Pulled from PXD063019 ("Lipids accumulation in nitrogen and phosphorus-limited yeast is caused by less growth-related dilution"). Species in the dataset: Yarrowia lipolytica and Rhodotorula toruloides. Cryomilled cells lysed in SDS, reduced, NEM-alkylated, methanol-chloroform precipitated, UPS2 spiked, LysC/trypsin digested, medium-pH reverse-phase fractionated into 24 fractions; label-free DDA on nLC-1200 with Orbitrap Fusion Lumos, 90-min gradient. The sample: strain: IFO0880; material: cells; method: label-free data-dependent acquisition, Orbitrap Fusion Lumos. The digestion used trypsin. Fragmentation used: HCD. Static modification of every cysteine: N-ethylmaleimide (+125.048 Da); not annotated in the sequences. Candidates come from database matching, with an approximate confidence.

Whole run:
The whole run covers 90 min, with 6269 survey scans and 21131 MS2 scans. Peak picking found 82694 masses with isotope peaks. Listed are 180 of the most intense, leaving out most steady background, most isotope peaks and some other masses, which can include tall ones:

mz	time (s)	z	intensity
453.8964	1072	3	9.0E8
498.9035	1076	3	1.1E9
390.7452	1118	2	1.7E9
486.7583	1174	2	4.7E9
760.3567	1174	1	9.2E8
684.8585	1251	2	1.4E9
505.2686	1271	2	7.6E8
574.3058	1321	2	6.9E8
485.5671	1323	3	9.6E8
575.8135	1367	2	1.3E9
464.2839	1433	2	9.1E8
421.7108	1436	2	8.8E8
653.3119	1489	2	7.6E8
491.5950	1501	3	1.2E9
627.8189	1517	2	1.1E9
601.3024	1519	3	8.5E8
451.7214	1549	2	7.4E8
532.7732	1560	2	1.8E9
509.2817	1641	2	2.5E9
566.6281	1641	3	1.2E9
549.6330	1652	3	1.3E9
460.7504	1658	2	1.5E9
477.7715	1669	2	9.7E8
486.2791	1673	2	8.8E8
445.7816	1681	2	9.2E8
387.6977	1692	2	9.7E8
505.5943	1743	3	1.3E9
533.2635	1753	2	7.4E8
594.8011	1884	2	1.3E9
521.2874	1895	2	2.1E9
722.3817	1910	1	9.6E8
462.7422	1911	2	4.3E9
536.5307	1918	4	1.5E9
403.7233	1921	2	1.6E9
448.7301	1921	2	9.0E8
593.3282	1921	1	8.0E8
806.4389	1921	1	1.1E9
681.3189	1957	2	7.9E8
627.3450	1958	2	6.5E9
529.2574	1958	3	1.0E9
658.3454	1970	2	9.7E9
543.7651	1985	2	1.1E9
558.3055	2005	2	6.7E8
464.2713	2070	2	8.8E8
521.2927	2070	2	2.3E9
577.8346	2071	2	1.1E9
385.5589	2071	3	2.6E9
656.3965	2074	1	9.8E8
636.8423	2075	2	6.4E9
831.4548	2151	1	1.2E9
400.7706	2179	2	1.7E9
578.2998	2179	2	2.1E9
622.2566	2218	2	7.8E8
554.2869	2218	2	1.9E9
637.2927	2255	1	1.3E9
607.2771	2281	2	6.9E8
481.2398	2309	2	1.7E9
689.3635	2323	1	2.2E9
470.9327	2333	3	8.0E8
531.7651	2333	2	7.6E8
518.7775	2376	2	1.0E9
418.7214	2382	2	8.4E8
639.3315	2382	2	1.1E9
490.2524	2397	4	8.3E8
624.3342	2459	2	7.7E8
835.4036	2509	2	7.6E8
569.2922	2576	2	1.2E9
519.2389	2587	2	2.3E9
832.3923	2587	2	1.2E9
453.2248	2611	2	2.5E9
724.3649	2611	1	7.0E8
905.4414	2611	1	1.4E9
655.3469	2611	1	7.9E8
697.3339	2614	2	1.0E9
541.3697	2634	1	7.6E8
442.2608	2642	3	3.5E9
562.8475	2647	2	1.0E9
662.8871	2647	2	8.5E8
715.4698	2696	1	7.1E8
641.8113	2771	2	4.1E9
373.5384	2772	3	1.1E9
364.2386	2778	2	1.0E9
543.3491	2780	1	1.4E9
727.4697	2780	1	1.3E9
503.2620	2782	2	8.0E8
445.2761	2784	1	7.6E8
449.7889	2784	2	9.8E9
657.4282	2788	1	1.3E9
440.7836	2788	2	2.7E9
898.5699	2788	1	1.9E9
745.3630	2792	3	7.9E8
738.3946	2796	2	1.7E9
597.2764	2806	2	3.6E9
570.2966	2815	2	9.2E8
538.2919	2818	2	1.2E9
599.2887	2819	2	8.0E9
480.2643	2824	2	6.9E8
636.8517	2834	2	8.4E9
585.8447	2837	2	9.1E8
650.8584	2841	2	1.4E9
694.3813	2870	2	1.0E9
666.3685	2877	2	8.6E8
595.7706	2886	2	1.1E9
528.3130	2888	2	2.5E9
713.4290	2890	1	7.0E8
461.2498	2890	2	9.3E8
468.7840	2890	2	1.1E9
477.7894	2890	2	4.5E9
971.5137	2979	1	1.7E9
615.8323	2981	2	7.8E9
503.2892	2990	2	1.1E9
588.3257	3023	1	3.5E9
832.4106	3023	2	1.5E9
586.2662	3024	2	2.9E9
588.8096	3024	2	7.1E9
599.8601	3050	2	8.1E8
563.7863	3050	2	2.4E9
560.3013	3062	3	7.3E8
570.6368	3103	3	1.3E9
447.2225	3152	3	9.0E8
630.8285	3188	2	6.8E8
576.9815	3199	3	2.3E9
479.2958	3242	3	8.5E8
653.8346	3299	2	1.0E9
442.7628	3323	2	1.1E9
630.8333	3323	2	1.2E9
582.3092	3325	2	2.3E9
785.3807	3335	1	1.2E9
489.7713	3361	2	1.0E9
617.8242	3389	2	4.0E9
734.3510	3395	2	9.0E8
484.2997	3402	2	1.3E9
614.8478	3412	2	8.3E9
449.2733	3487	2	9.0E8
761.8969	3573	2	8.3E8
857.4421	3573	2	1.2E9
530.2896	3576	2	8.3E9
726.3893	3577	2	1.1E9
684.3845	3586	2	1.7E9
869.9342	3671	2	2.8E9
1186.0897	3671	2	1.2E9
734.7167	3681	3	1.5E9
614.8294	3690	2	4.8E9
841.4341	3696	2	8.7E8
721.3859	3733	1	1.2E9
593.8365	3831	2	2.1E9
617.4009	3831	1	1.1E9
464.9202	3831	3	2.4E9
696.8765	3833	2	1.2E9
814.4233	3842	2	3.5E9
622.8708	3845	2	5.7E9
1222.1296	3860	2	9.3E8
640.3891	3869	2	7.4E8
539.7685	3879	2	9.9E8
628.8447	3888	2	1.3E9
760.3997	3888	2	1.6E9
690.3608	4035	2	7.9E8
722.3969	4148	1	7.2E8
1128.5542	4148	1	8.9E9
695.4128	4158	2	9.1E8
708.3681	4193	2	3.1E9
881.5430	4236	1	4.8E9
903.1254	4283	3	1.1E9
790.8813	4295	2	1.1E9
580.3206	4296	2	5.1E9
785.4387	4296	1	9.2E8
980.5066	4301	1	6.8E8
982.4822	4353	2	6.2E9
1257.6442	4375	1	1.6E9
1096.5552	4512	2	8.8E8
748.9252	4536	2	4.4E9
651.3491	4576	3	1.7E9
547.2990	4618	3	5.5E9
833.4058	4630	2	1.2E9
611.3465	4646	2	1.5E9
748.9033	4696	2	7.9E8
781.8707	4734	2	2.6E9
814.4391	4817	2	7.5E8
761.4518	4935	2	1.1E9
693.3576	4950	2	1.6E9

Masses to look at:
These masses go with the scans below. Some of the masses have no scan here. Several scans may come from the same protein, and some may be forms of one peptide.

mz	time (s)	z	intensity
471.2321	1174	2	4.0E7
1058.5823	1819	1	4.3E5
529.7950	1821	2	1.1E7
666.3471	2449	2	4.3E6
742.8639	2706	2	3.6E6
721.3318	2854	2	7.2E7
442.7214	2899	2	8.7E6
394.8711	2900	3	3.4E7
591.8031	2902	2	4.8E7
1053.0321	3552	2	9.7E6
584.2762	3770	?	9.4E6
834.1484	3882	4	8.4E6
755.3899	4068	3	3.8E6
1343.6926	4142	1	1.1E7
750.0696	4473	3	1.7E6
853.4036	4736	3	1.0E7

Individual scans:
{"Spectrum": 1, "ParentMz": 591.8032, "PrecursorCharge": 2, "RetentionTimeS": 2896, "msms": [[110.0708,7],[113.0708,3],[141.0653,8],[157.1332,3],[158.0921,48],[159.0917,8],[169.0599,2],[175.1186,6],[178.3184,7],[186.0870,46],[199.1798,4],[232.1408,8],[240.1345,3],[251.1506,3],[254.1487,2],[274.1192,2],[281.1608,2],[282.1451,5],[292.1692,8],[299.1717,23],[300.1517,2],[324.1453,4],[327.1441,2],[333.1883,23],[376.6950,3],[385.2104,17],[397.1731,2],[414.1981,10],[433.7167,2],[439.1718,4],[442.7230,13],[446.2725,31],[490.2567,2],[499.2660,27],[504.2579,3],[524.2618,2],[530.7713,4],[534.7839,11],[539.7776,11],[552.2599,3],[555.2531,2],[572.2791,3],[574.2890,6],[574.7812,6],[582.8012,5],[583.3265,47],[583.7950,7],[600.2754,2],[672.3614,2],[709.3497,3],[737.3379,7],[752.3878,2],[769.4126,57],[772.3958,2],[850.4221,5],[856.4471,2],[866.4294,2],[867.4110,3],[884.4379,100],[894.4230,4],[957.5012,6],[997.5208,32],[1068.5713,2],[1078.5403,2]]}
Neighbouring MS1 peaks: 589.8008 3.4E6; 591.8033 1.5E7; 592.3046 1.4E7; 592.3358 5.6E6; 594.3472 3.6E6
Proposed sequence: NAIDWHLTGR, almost certain, 99%
From: Pre-mRNA processing factor 3 (PRP3)-domain containing protein (AAT19DRAFT_13441, A0A2T0AEI5)
Peak assignments:
| m/z | ion |
|---|---|
| 110.07 | immonium H |
| 158.09 | a2 |
| 159.09 | immonium W |
| 169.06 | b2-NH3 |
| 175.12 | y1 |
| 186.09 | b2 |
| 232.14 | y2 |
| 251.15 | HL internal |
| 281.16 | b3-H2O |
| 282.15 | b3-NH3 |
| 292.17 | y5 2+ |
| 299.17 | b3 |
| 324.15 | WH internal |
| 333.19 | y3 |
| 376.70 | y6-NH3 2+ |
| 385.21 | y6 2+ |
| 397.17 | b4-NH3 |
| 414.20 | b4 |
| 433.72 | y7-H2O 2+ |
| 439.17 | DWH internal |
| 442.72 | y7 2+ |
| 446.27 | y4 |
| 490.26 | y8-H2O 2+ |
| 499.27 | y8 2+ |
| 534.78 | y9 2+ |
| 552.26 | IDWH internal |
| 572.28 | a5 |
| 582.80 | prec-H2O 2+ |
| 583.33 | y5 |
| 600.28 | b5 |
| 737.34 | b6 |
| 752.39 | y6-NH3 |
| 769.41 | y6 |
| 850.42 | b7 |
| 866.43 | y7-H2O |
| 867.41 | y7-NH3 |
| 884.44 | y7 |
| 997.52 | y8 |

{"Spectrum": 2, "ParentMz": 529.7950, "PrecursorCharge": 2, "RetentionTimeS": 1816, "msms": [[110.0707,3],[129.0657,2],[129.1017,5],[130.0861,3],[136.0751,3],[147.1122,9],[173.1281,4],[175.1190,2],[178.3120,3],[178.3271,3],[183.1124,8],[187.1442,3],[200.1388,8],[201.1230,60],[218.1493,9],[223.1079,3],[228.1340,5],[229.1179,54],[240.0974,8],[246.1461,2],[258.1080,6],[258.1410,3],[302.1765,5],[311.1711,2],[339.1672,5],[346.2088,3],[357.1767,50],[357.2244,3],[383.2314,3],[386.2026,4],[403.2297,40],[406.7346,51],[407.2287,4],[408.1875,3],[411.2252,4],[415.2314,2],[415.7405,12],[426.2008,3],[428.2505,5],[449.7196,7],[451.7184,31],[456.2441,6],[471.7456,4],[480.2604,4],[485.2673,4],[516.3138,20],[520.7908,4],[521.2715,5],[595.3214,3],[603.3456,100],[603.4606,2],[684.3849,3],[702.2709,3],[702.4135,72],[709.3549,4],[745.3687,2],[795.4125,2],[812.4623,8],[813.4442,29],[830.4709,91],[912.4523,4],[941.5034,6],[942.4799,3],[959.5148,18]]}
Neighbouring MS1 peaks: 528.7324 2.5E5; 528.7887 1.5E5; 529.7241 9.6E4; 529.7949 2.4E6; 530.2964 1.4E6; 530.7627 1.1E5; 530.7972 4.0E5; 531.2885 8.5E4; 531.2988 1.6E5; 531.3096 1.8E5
Proposed sequence: VEQVSLGQAK, almost certain, 99%
From: Uncharacterized protein (AAT19DRAFT_8630, A0A2T0AHU0)
Peak assignments:
| m/z | ion |
|---|---|
| 129.10 | y1-H2O |
| 130.09 | y1-NH3 |
| 147.11 | y1 |
| 200.14 | y2-H2O |
| 201.12 | a2 |
| 218.15 | y2 |
| 228.13 | QV internal |
| 229.12 | b2 |
| 240.10 | EQ-H2O internal |
| 258.11 | EQ internal |
| 302.18 | y6 2+ |
| 339.17 | b3-H2O |
| 346.21 | y3 |
| 357.18 | b3 |
| 386.20 | y4-NH3 |
| 403.23 | y4 |
| 406.73 | y8-H2O 2+ |
| 407.23 | y8-NH3 2+ |
| 415.74 | y8 2+ |
| 428.25 | a4 |
| 456.24 | b4 |
| 471.75 | y9-NH3 2+ |
| 480.26 | y9 2+ |
| 516.31 | y5 |
| 520.79 | prec-H2O 2+ |
| 603.35 | y6 |
| 702.41 | y7 |
| 812.46 | y8-H2O |
| 813.44 | y8-NH3 |
| 830.47 | y8 |
| 941.50 | y9-H2O |
| 942.48 | y9-NH3 |
| 959.51 | y9 |

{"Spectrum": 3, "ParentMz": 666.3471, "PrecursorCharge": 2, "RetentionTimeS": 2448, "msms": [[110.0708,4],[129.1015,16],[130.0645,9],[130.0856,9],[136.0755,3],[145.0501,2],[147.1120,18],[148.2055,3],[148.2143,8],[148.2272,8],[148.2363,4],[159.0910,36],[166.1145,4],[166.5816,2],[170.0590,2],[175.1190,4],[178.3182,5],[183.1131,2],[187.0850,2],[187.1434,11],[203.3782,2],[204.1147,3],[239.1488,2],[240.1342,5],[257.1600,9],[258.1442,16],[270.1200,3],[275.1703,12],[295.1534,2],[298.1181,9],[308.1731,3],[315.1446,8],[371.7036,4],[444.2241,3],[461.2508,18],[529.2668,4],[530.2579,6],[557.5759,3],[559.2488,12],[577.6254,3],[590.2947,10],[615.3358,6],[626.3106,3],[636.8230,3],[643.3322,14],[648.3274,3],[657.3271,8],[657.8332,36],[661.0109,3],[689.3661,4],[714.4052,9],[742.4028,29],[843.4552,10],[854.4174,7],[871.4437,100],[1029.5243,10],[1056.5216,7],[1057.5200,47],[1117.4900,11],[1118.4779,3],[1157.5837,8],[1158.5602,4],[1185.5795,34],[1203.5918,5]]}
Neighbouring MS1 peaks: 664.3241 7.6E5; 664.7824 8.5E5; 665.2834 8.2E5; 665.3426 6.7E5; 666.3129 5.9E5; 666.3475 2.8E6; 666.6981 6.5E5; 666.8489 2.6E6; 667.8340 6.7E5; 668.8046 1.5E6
Proposed sequence: RMQNIVEWQK, almost certain, 99%
From: Uncharacterized protein (FGENESH: predicted gene_15.84, A0A0K3CQH3)
Peak assignments:
| m/z | ion |
|---|---|
| 129.10 | y1-H2O |
| 130.09 | y1-NH3 |
| 147.11 | y1 |
| 159.09 | immonium W |
| 257.16 | y2-H2O |
| 258.14 | y2-NH3 |
| 275.17 | y2 |
| 315.14 | WQ internal |
| 371.70 | b6 2+ |
| 444.22 | y3-NH3 |
| 461.25 | y3 |
| 529.27 | b8 2+ |
| 590.29 | y4 |
| 615.34 | a5 |
| 626.31 | b5-NH3 |
| 643.33 | b5 |
| 657.83 | prec-NH3 2+ |
| 689.37 | y5 |
| 714.41 | a6 |
| 742.40 | b6 |
| 854.42 | b7-NH3 |
| 871.44 | b7 |
| 1029.52 | a8 |
| 1057.52 | b8 |
| 1157.58 | y9-H2O |
| 1158.56 | y9-NH3 |
| 1185.58 | b9 |

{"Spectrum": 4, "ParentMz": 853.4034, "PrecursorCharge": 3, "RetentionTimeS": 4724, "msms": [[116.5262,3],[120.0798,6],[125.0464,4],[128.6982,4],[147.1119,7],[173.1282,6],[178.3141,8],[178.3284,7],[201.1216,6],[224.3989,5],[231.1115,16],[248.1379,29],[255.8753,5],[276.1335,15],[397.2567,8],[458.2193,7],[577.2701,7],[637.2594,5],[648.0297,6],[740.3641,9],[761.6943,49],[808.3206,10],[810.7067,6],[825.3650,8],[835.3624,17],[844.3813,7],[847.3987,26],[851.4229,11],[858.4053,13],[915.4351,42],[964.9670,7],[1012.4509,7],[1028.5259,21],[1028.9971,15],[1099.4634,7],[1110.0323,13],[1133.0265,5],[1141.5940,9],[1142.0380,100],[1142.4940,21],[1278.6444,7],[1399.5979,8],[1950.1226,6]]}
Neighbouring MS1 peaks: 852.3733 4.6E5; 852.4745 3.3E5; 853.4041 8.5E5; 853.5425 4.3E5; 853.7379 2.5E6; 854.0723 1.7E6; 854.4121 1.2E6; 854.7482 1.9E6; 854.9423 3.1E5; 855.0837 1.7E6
Proposed sequence: QFPEGANVEQAMDILGQM[Oxidation]DAHIK, highly likely, 90%
From: Acyl-CoA N-acyltransferase (FGENESH: predicted gene_3.32, A0A0K3CAZ7)
Peak assignments:
| m/z | ion |
|---|---|
| 120.08 | immonium F |
| 147.11 | y1 |
| 248.14 | a2 |
| 276.13 | b2 |
| 397.26 | y3 |
| 458.22 | y8 2+ |
| 761.69 | y21 3+ |
| 847.40 | prec-H2O 3+ |
| 858.41 | y7 |
| 915.44 | y8 |
| 964.97 | y17 2+ |
| 1028.53 | y9 |
| 1029.00 | y19 2+ |
| 1110.03 | y21-CH4SO 2+ |
| 1133.03 | y21-H2O 2+ |
| 1141.59 | y10 |
| 1142.04 | y21 2+ |
| 1399.60 | b13-H2O |

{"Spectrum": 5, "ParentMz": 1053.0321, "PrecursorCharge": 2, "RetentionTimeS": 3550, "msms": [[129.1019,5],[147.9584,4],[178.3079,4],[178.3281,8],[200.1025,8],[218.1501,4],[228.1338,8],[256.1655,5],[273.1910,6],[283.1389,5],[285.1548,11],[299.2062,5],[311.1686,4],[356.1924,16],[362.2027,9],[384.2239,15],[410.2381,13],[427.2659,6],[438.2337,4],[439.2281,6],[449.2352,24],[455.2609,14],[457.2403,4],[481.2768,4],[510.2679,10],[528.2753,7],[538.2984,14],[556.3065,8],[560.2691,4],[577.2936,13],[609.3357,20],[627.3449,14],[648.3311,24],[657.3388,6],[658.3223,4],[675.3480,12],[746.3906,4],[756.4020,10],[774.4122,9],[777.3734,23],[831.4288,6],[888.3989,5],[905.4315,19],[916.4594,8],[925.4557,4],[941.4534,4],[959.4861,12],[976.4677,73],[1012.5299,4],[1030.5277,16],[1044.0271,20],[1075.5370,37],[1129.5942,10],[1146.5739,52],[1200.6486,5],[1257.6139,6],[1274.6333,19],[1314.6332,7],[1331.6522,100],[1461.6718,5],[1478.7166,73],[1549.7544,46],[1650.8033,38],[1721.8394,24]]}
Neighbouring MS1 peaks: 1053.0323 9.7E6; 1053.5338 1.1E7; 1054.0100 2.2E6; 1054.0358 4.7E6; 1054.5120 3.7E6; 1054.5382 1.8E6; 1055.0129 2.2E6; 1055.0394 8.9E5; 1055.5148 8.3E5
Proposed sequence: VGVQATAFGQAVAQEAQSGSAK, almost certain, 99%
From: BY PROTMAP: gi|472581983|gb|EMS19691.1| actin cortical patch component Lsb4 [Rhodosporidium toruloides NP11] gi|647395032|emb|CDR36268.1| RHTO0S01e17920g1_1 [Rhodosporidium toruloides] (FGENESH: predicted gene_1.811, A0A0K3C8Z5)
Peak assignments:
| m/z | ion |
|---|---|
| 129.10 | a2 |
| 200.10 | QA internal |
| 218.15 | y2 |
| 228.13 | VQ internal |
| 256.17 | b3 |
| 285.15 | GVQ internal |
| 356.19 | GVQA internal |
| 362.20 | y4 |
| 384.22 | b4 |
| 427.27 | a5 |
| 438.23 | b5-NH3 |
| 449.24 | y5 |
| 455.26 | b5 |
| 538.30 | b6-H2O |
| 556.31 | b6 |
| 560.27 | y6-NH3 |
| 577.29 | y6 |
| 609.34 | b7-H2O |
| 627.34 | b7 |
| 648.33 | y7 |
| 756.40 | b8-H2O |
| 774.41 | b8 |
| 777.37 | y8 |
| 831.43 | b9 |
| 888.40 | y9-NH3 |
| 905.43 | y9 |
| 925.46 | y19 2+ |
| 959.49 | b10 |
| 976.47 | y10 |
| 1030.53 | b11 |
| 1044.03 | prec-H2O 2+ |
| 1075.54 | y11 |
| 1129.59 | b12 |
| 1146.57 | y12 |
| 1257.61 | y13-NH3 |
| 1274.63 | y13 |
| 1314.63 | y14-NH3 |
| 1331.65 | y14 |
| 1478.72 | y15 |
| 1549.75 | y16 |
| 1650.80 | y17 |
| 1721.84 | y18 |

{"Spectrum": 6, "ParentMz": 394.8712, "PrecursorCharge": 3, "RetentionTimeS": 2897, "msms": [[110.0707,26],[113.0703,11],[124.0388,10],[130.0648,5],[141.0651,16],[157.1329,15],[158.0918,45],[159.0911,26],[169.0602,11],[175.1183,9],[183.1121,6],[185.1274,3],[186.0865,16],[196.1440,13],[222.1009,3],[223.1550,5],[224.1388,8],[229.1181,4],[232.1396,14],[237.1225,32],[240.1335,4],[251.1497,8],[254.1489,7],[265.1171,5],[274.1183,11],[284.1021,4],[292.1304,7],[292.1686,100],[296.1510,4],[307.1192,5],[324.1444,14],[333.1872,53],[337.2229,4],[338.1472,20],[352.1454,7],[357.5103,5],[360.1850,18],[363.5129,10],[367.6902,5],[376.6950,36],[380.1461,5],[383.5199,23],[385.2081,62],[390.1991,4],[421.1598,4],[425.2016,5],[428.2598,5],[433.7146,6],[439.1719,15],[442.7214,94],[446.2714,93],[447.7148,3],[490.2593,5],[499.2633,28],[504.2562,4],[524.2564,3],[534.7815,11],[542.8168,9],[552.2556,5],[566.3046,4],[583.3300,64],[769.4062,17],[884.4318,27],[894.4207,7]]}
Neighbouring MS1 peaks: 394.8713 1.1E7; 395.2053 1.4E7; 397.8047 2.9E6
The same neutral mass as scan 1, at another charge and at about the same time. Shared peaks include scan 1's y5, y5 2+, y6, y6 2+, y7, y7 2+, y8 2+ and y9 2+.
Proposed sequence: NAIDWHLTGR, almost certain, 99%
From: Pre-mRNA processing factor 3 (PRP3)-domain containing protein (AAT19DRAFT_13441, A0A2T0AEI5)
Peak assignments:
| m/z | ion |
|---|---|
| 110.07 | immonium H |
| 157.13 | AI-CO internal |
| 158.09 | a2 |
| 159.09 | immonium W |
| 169.06 | b2-NH3 |
| 175.12 | y1 |
| 185.13 | AI internal |
| 186.09 | b2 |
| 223.16 | HL-CO internal |
| 229.12 | ID internal |
| 232.14 | y2 |
| 251.15 | HL internal |
| 292.17 | y5 2+ |
| 296.15 | WH-CO internal |
| 324.14 | WH internal |
| 333.19 | y3 |
| 376.70 | y6-NH3 2+ |
| 385.21 | y6 2+ |
| 428.26 | y4-H2O |
| 433.71 | y7-H2O 2+ |
| 439.17 | DWH internal |
| 442.72 | y7 2+ |
| 446.27 | y4 |
| 490.26 | y8-H2O 2+ |
| 499.26 | y8 2+ |
| 534.78 | y9 2+ |
| 552.26 | IDWH internal |
| 566.30 | y5-NH3 |
| 583.33 | y5 |
| 769.41 | y6 |
| 884.43 | y7 |

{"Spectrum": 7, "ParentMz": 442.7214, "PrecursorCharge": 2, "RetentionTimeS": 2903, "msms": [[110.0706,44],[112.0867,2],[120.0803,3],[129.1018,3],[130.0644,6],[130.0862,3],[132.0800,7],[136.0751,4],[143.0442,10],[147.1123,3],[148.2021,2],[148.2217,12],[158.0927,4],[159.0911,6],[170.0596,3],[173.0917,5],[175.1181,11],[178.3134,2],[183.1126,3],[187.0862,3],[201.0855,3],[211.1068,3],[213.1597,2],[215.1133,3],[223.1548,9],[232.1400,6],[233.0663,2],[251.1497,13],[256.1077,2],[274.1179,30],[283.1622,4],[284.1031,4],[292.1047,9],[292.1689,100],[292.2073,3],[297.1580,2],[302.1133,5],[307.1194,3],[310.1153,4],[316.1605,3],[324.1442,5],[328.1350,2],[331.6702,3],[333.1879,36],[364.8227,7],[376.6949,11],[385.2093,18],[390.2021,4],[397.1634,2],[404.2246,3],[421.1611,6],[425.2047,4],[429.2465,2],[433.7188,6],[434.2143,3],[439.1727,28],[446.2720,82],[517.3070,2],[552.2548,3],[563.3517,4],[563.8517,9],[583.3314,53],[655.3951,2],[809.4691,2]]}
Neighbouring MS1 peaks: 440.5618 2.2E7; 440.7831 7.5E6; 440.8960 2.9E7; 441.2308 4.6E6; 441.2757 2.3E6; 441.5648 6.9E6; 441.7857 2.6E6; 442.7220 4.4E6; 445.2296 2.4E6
Compared with scan 6, the neutral mass is about 298.16 Da lighter. The two peak together, so the shorter may have broken off the longer in the ion source. The peaks in common include scan 6's y1, y2, y3, y4, y5, y5 2+ and y6 2+.
Proposed sequence: DWHLTGR, almost certain, 99%
From: Pre-mRNA processing factor 3 (PRP3)-domain containing protein (AAT19DRAFT_13441, A0A2T0AEI5)
Peak assignments:
| m/z | ion |
|---|---|
| 110.07 | immonium H |
| 112.09 | immonium R-NH3 |
| 158.09 | y1-NH3 |
| 159.09 | immonium W |
| 175.12 | y1 |
| 215.11 | y2-NH3 |
| 223.15 | HL-CO internal |
| 232.14 | y2 |
| 251.15 | HL internal |
| 274.12 | a2 |
| 283.16 | y5-H2O 2+ |
| 284.10 | b2-H2O |
| 292.17 | y5 2+ |
| 302.11 | b2 |
| 316.16 | y3-NH3 |
| 324.14 | WH internal |
| 333.19 | y3 |
| 376.69 | y6-NH3 2+ |
| 385.21 | y6 2+ |
| 421.16 | b3-H2O |
| 429.25 | y4-NH3 |
| 433.72 | prec-H2O 2+ |
| 439.17 | b3 |
| 446.27 | y4 |
| 552.25 | b4 |
| 583.33 | y5 |

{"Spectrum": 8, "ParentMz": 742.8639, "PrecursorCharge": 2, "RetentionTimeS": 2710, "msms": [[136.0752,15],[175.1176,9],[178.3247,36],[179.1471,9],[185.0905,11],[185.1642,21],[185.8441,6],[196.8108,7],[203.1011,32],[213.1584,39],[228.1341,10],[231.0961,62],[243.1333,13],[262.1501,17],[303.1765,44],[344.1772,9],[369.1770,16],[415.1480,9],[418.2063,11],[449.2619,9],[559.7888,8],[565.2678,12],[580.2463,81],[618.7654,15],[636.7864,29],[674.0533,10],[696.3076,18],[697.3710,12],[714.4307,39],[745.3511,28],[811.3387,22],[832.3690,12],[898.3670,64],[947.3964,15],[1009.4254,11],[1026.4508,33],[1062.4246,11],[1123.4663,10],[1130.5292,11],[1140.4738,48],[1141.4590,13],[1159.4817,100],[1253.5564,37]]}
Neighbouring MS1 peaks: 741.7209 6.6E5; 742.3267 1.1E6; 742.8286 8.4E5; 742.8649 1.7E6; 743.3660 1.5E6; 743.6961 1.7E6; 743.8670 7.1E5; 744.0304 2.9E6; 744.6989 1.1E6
Proposed sequence: LVIPDDSPPSSDSR, almost certain, 99%
From: Threonine/serine exporter-like N-terminal domain-containing protein (AAT19DRAFT_8591, A0A2T0AHQ1)
Peak assignments:
| m/z | ion |
|---|---|
| 175.12 | y1 |
| 185.16 | a2 |
| 213.16 | b2 |
| 262.15 | y2 |
| 369.18 | SPPS internal |
| 580.25 | y11 2+ |
| 636.79 | y12 2+ |
| 745.35 | y7 |
| 832.37 | y8 |
| 947.40 | y9 |
| 1062.42 | y10 |
| 1141.46 | y11-H2O |
| 1159.48 | y11 |

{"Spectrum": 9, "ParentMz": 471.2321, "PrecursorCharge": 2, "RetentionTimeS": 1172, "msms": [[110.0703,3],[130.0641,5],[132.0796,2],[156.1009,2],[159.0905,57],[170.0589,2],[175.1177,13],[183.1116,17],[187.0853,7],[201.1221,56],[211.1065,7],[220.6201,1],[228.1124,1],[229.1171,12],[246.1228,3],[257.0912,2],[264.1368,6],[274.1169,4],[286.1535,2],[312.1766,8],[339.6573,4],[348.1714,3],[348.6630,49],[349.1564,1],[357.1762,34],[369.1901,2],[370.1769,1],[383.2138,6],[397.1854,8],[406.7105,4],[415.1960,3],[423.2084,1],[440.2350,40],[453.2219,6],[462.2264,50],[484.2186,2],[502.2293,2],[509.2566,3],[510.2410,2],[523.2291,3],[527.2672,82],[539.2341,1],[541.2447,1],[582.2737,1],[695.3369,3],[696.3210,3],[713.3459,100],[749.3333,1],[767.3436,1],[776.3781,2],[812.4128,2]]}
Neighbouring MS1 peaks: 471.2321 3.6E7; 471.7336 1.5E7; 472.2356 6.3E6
Proposed sequence: EVWSGAHR, almost certain, 99%
From: Pre-mRNA processing factor 3 (PRP3)-domain containing protein (AAT19DRAFT_13441, A0A2T0AEI5)
Peak assignments:
| m/z | ion |
|---|---|
| 110.07 | immonium H |
| 159.09 | immonium W |
| 175.12 | y1 |
| 201.12 | a2 |
| 211.11 | b2-H2O |
| 220.62 | y4 2+ |
| 229.12 | b2 |
| 246.12 | WS-CO internal |
| 264.14 | y5 2+ |
| 274.12 | WS internal |
| 286.15 | VW internal |
| 312.18 | y2 |
| 348.17 | y6-H2O 2+ |
| 348.66 | y6-NH3 2+ |
| 357.18 | y6 2+ |
| 383.21 | y3 |
| 397.19 | b3-H2O |
| 406.71 | y7 2+ |
| 415.20 | b3 |
| 423.21 | y4-NH3 |
| 440.24 | y4 |
| 462.23 | prec-H2O 2+ |
| 484.22 | b4-H2O |
| 502.23 | b4 |
| 509.26 | y5-H2O |
| 510.24 | y5-NH3 |
| 527.27 | y5 |
| 695.34 | y6-H2O |
| 696.32 | y6-NH3 |
| 713.35 | y6 |
| 749.33 | b7-H2O |
| 767.34 | b7 |
| 812.41 | y7 |

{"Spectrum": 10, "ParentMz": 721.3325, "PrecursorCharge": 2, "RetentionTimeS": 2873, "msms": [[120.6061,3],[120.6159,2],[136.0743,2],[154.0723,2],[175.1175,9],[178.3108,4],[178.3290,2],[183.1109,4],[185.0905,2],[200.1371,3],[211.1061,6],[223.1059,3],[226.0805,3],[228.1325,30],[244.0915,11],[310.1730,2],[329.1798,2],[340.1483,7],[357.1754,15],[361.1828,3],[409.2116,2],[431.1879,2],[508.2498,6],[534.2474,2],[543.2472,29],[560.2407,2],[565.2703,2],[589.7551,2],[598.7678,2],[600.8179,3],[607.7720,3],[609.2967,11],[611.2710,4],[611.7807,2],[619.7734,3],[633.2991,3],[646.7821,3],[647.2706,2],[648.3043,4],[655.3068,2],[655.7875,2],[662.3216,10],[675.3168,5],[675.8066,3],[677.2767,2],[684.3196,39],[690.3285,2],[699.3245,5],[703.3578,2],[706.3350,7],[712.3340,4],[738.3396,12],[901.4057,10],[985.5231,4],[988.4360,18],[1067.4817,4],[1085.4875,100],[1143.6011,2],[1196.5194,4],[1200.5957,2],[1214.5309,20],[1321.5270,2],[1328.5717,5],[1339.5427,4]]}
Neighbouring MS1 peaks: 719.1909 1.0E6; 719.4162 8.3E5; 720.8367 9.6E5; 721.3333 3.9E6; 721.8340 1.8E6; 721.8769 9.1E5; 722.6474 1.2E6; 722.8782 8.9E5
Proposed sequence: INEPSYETFADR, almost certain, 99%
From: Voltage gated chloride channel domain-containing protein (AAT19DRAFT_13261, A0A2T0AE05)
Peak assignments:
| m/z | ion |
|---|---|
| 136.07 | immonium Y |
| 175.12 | y1 |
| 185.09 | PS internal |
| 200.14 | a2 |
| 211.11 | b2-NH3 |
| 226.08 | NE-H2O internal |
| 228.13 | b2 |
| 244.09 | NE internal |
| 329.18 | a3 |
| 340.15 | b3-NH3 |
| 357.18 | b3 |
| 361.18 | y3 |
| 508.25 | y4 |
| 534.25 | y9-H2O 2+ |
| 543.25 | y9 2+ |
| 598.77 | y10-H2O 2+ |
| 607.77 | y10 2+ |
| 609.30 | y5 |
| 655.79 | y11-H2O 2+ |
| 738.34 | y6 |
| 901.41 | y7 |
| 988.44 | y8 |
| 1067.48 | y9-H2O |
| 1085.49 | y9 |
| 1196.52 | y10-H2O |
| 1214.53 | y10 |
| 1328.57 | y11 |

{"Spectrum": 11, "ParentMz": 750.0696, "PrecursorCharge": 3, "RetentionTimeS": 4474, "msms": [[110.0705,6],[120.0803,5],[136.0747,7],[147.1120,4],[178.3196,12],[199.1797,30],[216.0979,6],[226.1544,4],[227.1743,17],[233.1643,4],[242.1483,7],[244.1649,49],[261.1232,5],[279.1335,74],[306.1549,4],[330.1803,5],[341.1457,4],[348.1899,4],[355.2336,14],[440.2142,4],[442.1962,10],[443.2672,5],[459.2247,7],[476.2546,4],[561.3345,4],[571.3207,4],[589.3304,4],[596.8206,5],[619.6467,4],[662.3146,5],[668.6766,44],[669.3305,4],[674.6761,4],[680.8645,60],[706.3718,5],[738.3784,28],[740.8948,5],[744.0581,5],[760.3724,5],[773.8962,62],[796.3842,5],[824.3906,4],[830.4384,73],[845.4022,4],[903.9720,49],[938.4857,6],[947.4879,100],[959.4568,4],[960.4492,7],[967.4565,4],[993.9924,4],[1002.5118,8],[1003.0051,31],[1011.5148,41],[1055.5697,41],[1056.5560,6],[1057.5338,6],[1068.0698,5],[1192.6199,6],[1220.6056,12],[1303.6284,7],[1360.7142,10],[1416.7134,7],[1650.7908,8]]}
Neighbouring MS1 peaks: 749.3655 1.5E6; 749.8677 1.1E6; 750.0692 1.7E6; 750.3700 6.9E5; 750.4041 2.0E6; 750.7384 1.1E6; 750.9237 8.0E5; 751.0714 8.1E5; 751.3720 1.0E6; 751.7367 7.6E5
Proposed sequence: ILQSFLADPAHPESALNSIPK, almost certain, 99%
From: BY PROTMAP: gi|472581983|gb|EMS19691.1| actin cortical patch component Lsb4 [Rhodosporidium toruloides NP11] gi|647395032|emb|CDR36268.1| RHTO0S01e17920g1_1 [Rhodosporidium toruloides] (FGENESH: predicted gene_1.811, A0A0K3C8Z5)
Peak assignments:
| m/z | ion |
|---|---|
| 110.07 | immonium H |
| 120.08 | immonium F |
| 147.11 | y1 |
| 199.18 | a2 |
| 216.10 | QS internal |
| 226.15 | y2-H2O |
| 227.17 | b2 |
| 242.15 | LQ internal |
| 244.16 | y2 |
| 306.15 | PAH internal |
| 330.18 | SFL-H2O internal |
| 348.19 | SFL internal |
| 355.23 | b3 |
| 561.33 | a5 |
| 571.32 | b5-H2O |
| 589.33 | b5 |
| 596.82 | y11 2+ |
| 674.68 | y19 3+ |
| 680.86 | y13 2+ |
| 738.38 | y14 2+ |
| 744.06 | prec-H2O 3+ |
| 773.90 | y15 2+ |
| 830.44 | y16 2+ |
| 903.97 | y17 2+ |
| 938.49 | y18-H2O 2+ |
| 947.49 | y18 2+ |
| 1002.51 | y19-H2O 2+ |
| 1003.01 | b19 2+ |
| 1011.51 | y19 2+ |
| 1055.57 | y10 |
| 1056.56 | b10 |
| 1068.07 | y20 2+ |
| 1192.62 | y11 |
| 1360.71 | y13 |

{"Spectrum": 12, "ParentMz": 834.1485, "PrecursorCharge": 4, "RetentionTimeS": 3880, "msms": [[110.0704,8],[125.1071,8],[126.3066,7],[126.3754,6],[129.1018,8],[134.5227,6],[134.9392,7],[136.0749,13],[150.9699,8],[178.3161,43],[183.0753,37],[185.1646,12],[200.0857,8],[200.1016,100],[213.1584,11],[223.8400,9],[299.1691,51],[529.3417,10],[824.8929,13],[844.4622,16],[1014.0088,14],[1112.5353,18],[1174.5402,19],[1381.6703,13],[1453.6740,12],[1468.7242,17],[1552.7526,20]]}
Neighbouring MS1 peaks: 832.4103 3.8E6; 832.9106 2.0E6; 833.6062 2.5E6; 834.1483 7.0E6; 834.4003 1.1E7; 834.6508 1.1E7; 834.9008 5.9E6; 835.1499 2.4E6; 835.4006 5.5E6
Proposed sequence: unassigned

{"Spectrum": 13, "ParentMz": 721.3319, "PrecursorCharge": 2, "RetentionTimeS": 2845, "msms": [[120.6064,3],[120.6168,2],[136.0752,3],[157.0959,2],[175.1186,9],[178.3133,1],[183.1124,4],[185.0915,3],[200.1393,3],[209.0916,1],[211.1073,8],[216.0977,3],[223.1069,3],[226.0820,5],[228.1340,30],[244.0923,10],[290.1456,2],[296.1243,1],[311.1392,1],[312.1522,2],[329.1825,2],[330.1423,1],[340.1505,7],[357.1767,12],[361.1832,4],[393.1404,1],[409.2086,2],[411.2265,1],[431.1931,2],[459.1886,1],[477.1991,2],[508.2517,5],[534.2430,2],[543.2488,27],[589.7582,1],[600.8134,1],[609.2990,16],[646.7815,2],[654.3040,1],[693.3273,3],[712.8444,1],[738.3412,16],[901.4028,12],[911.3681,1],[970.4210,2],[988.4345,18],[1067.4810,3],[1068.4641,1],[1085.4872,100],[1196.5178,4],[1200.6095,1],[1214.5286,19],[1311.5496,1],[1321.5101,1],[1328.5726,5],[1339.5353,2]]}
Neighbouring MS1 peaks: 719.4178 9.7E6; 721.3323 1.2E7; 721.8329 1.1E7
The same precursor as scan 10 and at about the same time. Shared peaks include scan 10's y5, y6, y7, y8, y9, y9 2+, y10 and y11.
Proposed sequence: INEPSYETFADR, almost certain, 99%
From: Voltage gated chloride channel domain-containing protein (AAT19DRAFT_13261, A0A2T0AE05)
Peak assignments:
| m/z | ion |
|---|---|
| 136.08 | immonium Y |
| 157.10 | PS-CO internal |
| 175.12 | y1 |
| 185.09 | PS internal |
| 200.14 | a2 |
| 211.11 | b2-NH3 |
| 216.10 | NE-CO internal |
| 226.08 | NE-H2O internal |
| 228.13 | b2 |
| 244.09 | NE internal |
| 290.15 | y2 |
| 329.18 | a3 |
| 340.15 | b3-NH3 |
| 357.18 | b3 |
| 361.18 | y3 |
| 477.20 | EPSY internal |
| 508.25 | y4 |
| 534.24 | y9-H2O 2+ |
| 543.25 | y9 2+ |
| 609.30 | y5 |
| 738.34 | y6 |
| 901.40 | y7 |
| 970.42 | y8-H2O |
| 988.43 | y8 |
| 1067.48 | y9-H2O |
| 1068.46 | y9-NH3 |
| 1085.49 | y9 |
| 1196.52 | y10-H2O |
| 1214.53 | y10 |
| 1311.55 | y11-NH3 |
| 1328.57 | y11 |

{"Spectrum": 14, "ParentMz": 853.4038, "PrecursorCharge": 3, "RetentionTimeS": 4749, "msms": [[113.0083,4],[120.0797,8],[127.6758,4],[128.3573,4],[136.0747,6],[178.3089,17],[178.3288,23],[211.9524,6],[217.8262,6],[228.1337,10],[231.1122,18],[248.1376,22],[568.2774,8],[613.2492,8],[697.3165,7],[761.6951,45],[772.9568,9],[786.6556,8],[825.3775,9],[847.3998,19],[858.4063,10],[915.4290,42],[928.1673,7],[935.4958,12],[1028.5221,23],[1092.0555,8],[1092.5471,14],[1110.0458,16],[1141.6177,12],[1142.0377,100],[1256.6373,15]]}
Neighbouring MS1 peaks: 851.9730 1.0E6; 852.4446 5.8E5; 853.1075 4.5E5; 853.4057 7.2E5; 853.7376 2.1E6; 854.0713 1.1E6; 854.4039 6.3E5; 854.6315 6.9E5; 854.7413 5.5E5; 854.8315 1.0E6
The same precursor as scan 4 and at about the same time. Recurring here: scan 4's y7, y8, y9, y10, y21 2+ and y21 3+.
Proposed sequence: QFPEGANVEQAMDILGQM[Oxidation]DAHIK, highly likely, 90%
From: Acyl-CoA N-acyltransferase (FGENESH: predicted gene_3.32, A0A0K3CAZ7)
Peak assignments:
| m/z | ion |
|---|---|
| 120.08 | immonium F |
| 248.14 | a2 |
| 761.70 | y21 3+ |
| 825.38 | b8-H2O |
| 847.40 | prec-H2O 3+ |
| 858.41 | y7 |
| 915.43 | y8 |
| 1028.52 | y9 |
| 1110.05 | y21-CH4SO 2+ |
| 1141.62 | y10 |
| 1142.04 | y21 2+ |
| 1256.64 | y11 |

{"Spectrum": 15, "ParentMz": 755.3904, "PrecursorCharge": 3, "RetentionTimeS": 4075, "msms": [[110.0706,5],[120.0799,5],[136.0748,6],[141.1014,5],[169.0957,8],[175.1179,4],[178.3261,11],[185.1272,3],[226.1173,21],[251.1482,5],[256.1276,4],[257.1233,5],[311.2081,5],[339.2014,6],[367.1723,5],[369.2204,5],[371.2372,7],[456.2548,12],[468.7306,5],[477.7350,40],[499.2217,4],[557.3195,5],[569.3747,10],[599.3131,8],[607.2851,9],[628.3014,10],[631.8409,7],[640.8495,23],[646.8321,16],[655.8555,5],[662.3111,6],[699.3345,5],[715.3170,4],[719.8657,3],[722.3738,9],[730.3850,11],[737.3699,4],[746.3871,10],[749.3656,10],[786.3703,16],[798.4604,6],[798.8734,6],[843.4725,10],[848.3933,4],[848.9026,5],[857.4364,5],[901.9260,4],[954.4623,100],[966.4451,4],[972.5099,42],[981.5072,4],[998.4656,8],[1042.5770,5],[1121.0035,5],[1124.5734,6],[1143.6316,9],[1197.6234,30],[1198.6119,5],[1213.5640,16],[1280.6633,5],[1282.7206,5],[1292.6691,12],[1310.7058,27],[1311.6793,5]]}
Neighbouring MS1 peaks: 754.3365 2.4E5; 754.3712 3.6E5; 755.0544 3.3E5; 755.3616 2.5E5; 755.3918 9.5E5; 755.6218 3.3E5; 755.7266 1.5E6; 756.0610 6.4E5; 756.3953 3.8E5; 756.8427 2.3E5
Proposed sequence: HLPPLDGLEPAGLPASAGDSPPR, almost certain, 99%
From: Gti1/Pac2 family-domain containing protein (AAT19DRAFT_10209, A0A2T0A038)
Peak assignments:
| m/z | ion |
|---|---|
| 110.07 | immonium H |
| 141.10 | PA-CO internal |
| 169.10 | PA internal |
| 175.12 | y1 |
| 226.12 | PAG internal |
| 251.15 | b2 |
| 256.13 | PAS internal |
| 339.20 | PAGL internal |
| 369.22 | y3 |
| 456.25 | y4 |
| 468.73 | y10-H2O 2+ |
| 477.74 | y10 2+ |
| 599.31 | b12 2+ |
| 628.30 | y6 |
| 646.83 | y14 2+ |
| 655.86 | b13 2+ |
| 699.33 | y7 |
| 730.39 | b7 |
| 786.37 | y8 |
| 843.47 | b8 |
| 954.46 | y10 |
| 972.51 | b9 |
| 1124.57 | y12 |
| 1197.62 | b12 |
| 1292.67 | y14 |
| 1310.71 | b13 |

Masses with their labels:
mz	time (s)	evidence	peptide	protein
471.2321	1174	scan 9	EVWSGAHR	Pre-mRNA processing factor 3 (PRP3)-domain containing protein (A0A2T0AEI5)
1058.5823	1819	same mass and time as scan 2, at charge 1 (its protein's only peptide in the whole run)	VEQVSLGQAK	Uncharacterized protein (A0A2T0AHU0) (rests on one peptide)
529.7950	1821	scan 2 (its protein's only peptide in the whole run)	VEQVSLGQAK	Uncharacterized protein (A0A2T0AHU0) (rests on one peptide)
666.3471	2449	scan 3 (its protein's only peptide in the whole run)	RMQNIVEWQK	Uncharacterized protein (A0A0K3CQH3) (rests on one peptide)
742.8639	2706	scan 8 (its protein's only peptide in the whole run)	LVIPDDSPPSSDSR	Threonine/serine exporter-like N-terminal domain-containing protein (A0A2T0AHQ1) (rests on one peptide)
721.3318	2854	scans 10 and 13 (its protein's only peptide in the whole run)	INEPSYETFADR	Voltage gated chloride channel domain-containing protein (A0A2T0AE05) (rests on one peptide)
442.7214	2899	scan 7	DWHLTGR	Pre-mRNA processing factor 3 (PRP3)-domain containing protein (A0A2T0AEI5)
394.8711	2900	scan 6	NAIDWHLTGR	Pre-mRNA processing factor 3 (PRP3)-domain containing protein (A0A2T0AEI5)
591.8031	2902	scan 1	NAIDWHLTGR	Pre-mRNA processing factor 3 (PRP3)-domain containing protein (A0A2T0AEI5)
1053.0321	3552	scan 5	VGVQATAFGQAVAQEAQSGSAK	BY PROTMAP: gi|472581983|gb|EMS19691.1| actin cortical patch component Lsb4 [Rhodosporidium toruloides NP11] gi|647395032|emb|CDR36268.1| RHTO0S01e17920g1_1 [Rhodosporidium toruloides] (A0A0K3C8Z5)
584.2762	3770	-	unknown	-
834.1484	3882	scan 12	unknown	-
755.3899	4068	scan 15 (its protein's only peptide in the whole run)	HLPPLDGLEPAGLPASAGDSPPR	Gti1/Pac2 family-domain containing protein (A0A2T0A038) (rests on one peptide)
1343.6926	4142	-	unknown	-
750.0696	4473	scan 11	ILQSFLADPAHPESALNSIPK	BY PROTMAP: gi|472581983|gb|EMS19691.1| actin cortical patch component Lsb4 [Rhodosporidium toruloides NP11] gi|647395032|emb|CDR36268.1| RHTO0S01e17920g1_1 [Rhodosporidium toruloides] (A0A0K3C8Z5)
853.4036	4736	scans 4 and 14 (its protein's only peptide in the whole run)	QFPEGANVEQAMDILGQM[Oxidation]DAHIK	Acyl-CoA N-acyltransferase (A0A0K3CAZ7) (rests on one peptide)

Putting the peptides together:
- Scans 1, 6, 7 and 9: 3 peptides of Pre-mRNA processing factor 3 (PRP3)-domain containing protein (AAT19DRAFT_13441, A0A2T0AEI5). These scans cover residues 502-511 and 592-599 of its 642 residues.
- Scans 5 and 11: 2 peptides of BY PROTMAP: gi|472581983|gb|EMS19691.1| actin cortical patch component Lsb4 [Rhodosporidium toruloides NP11] gi|647395032|emb|CDR36268.1| RHTO0S01e17920g1_1 [Rhodosporidium toruloides] (FGENESH: predicted gene_1.811, A0A0K3C8Z5). These scans cover residues 14-35 and 52-72 of its 296 residues.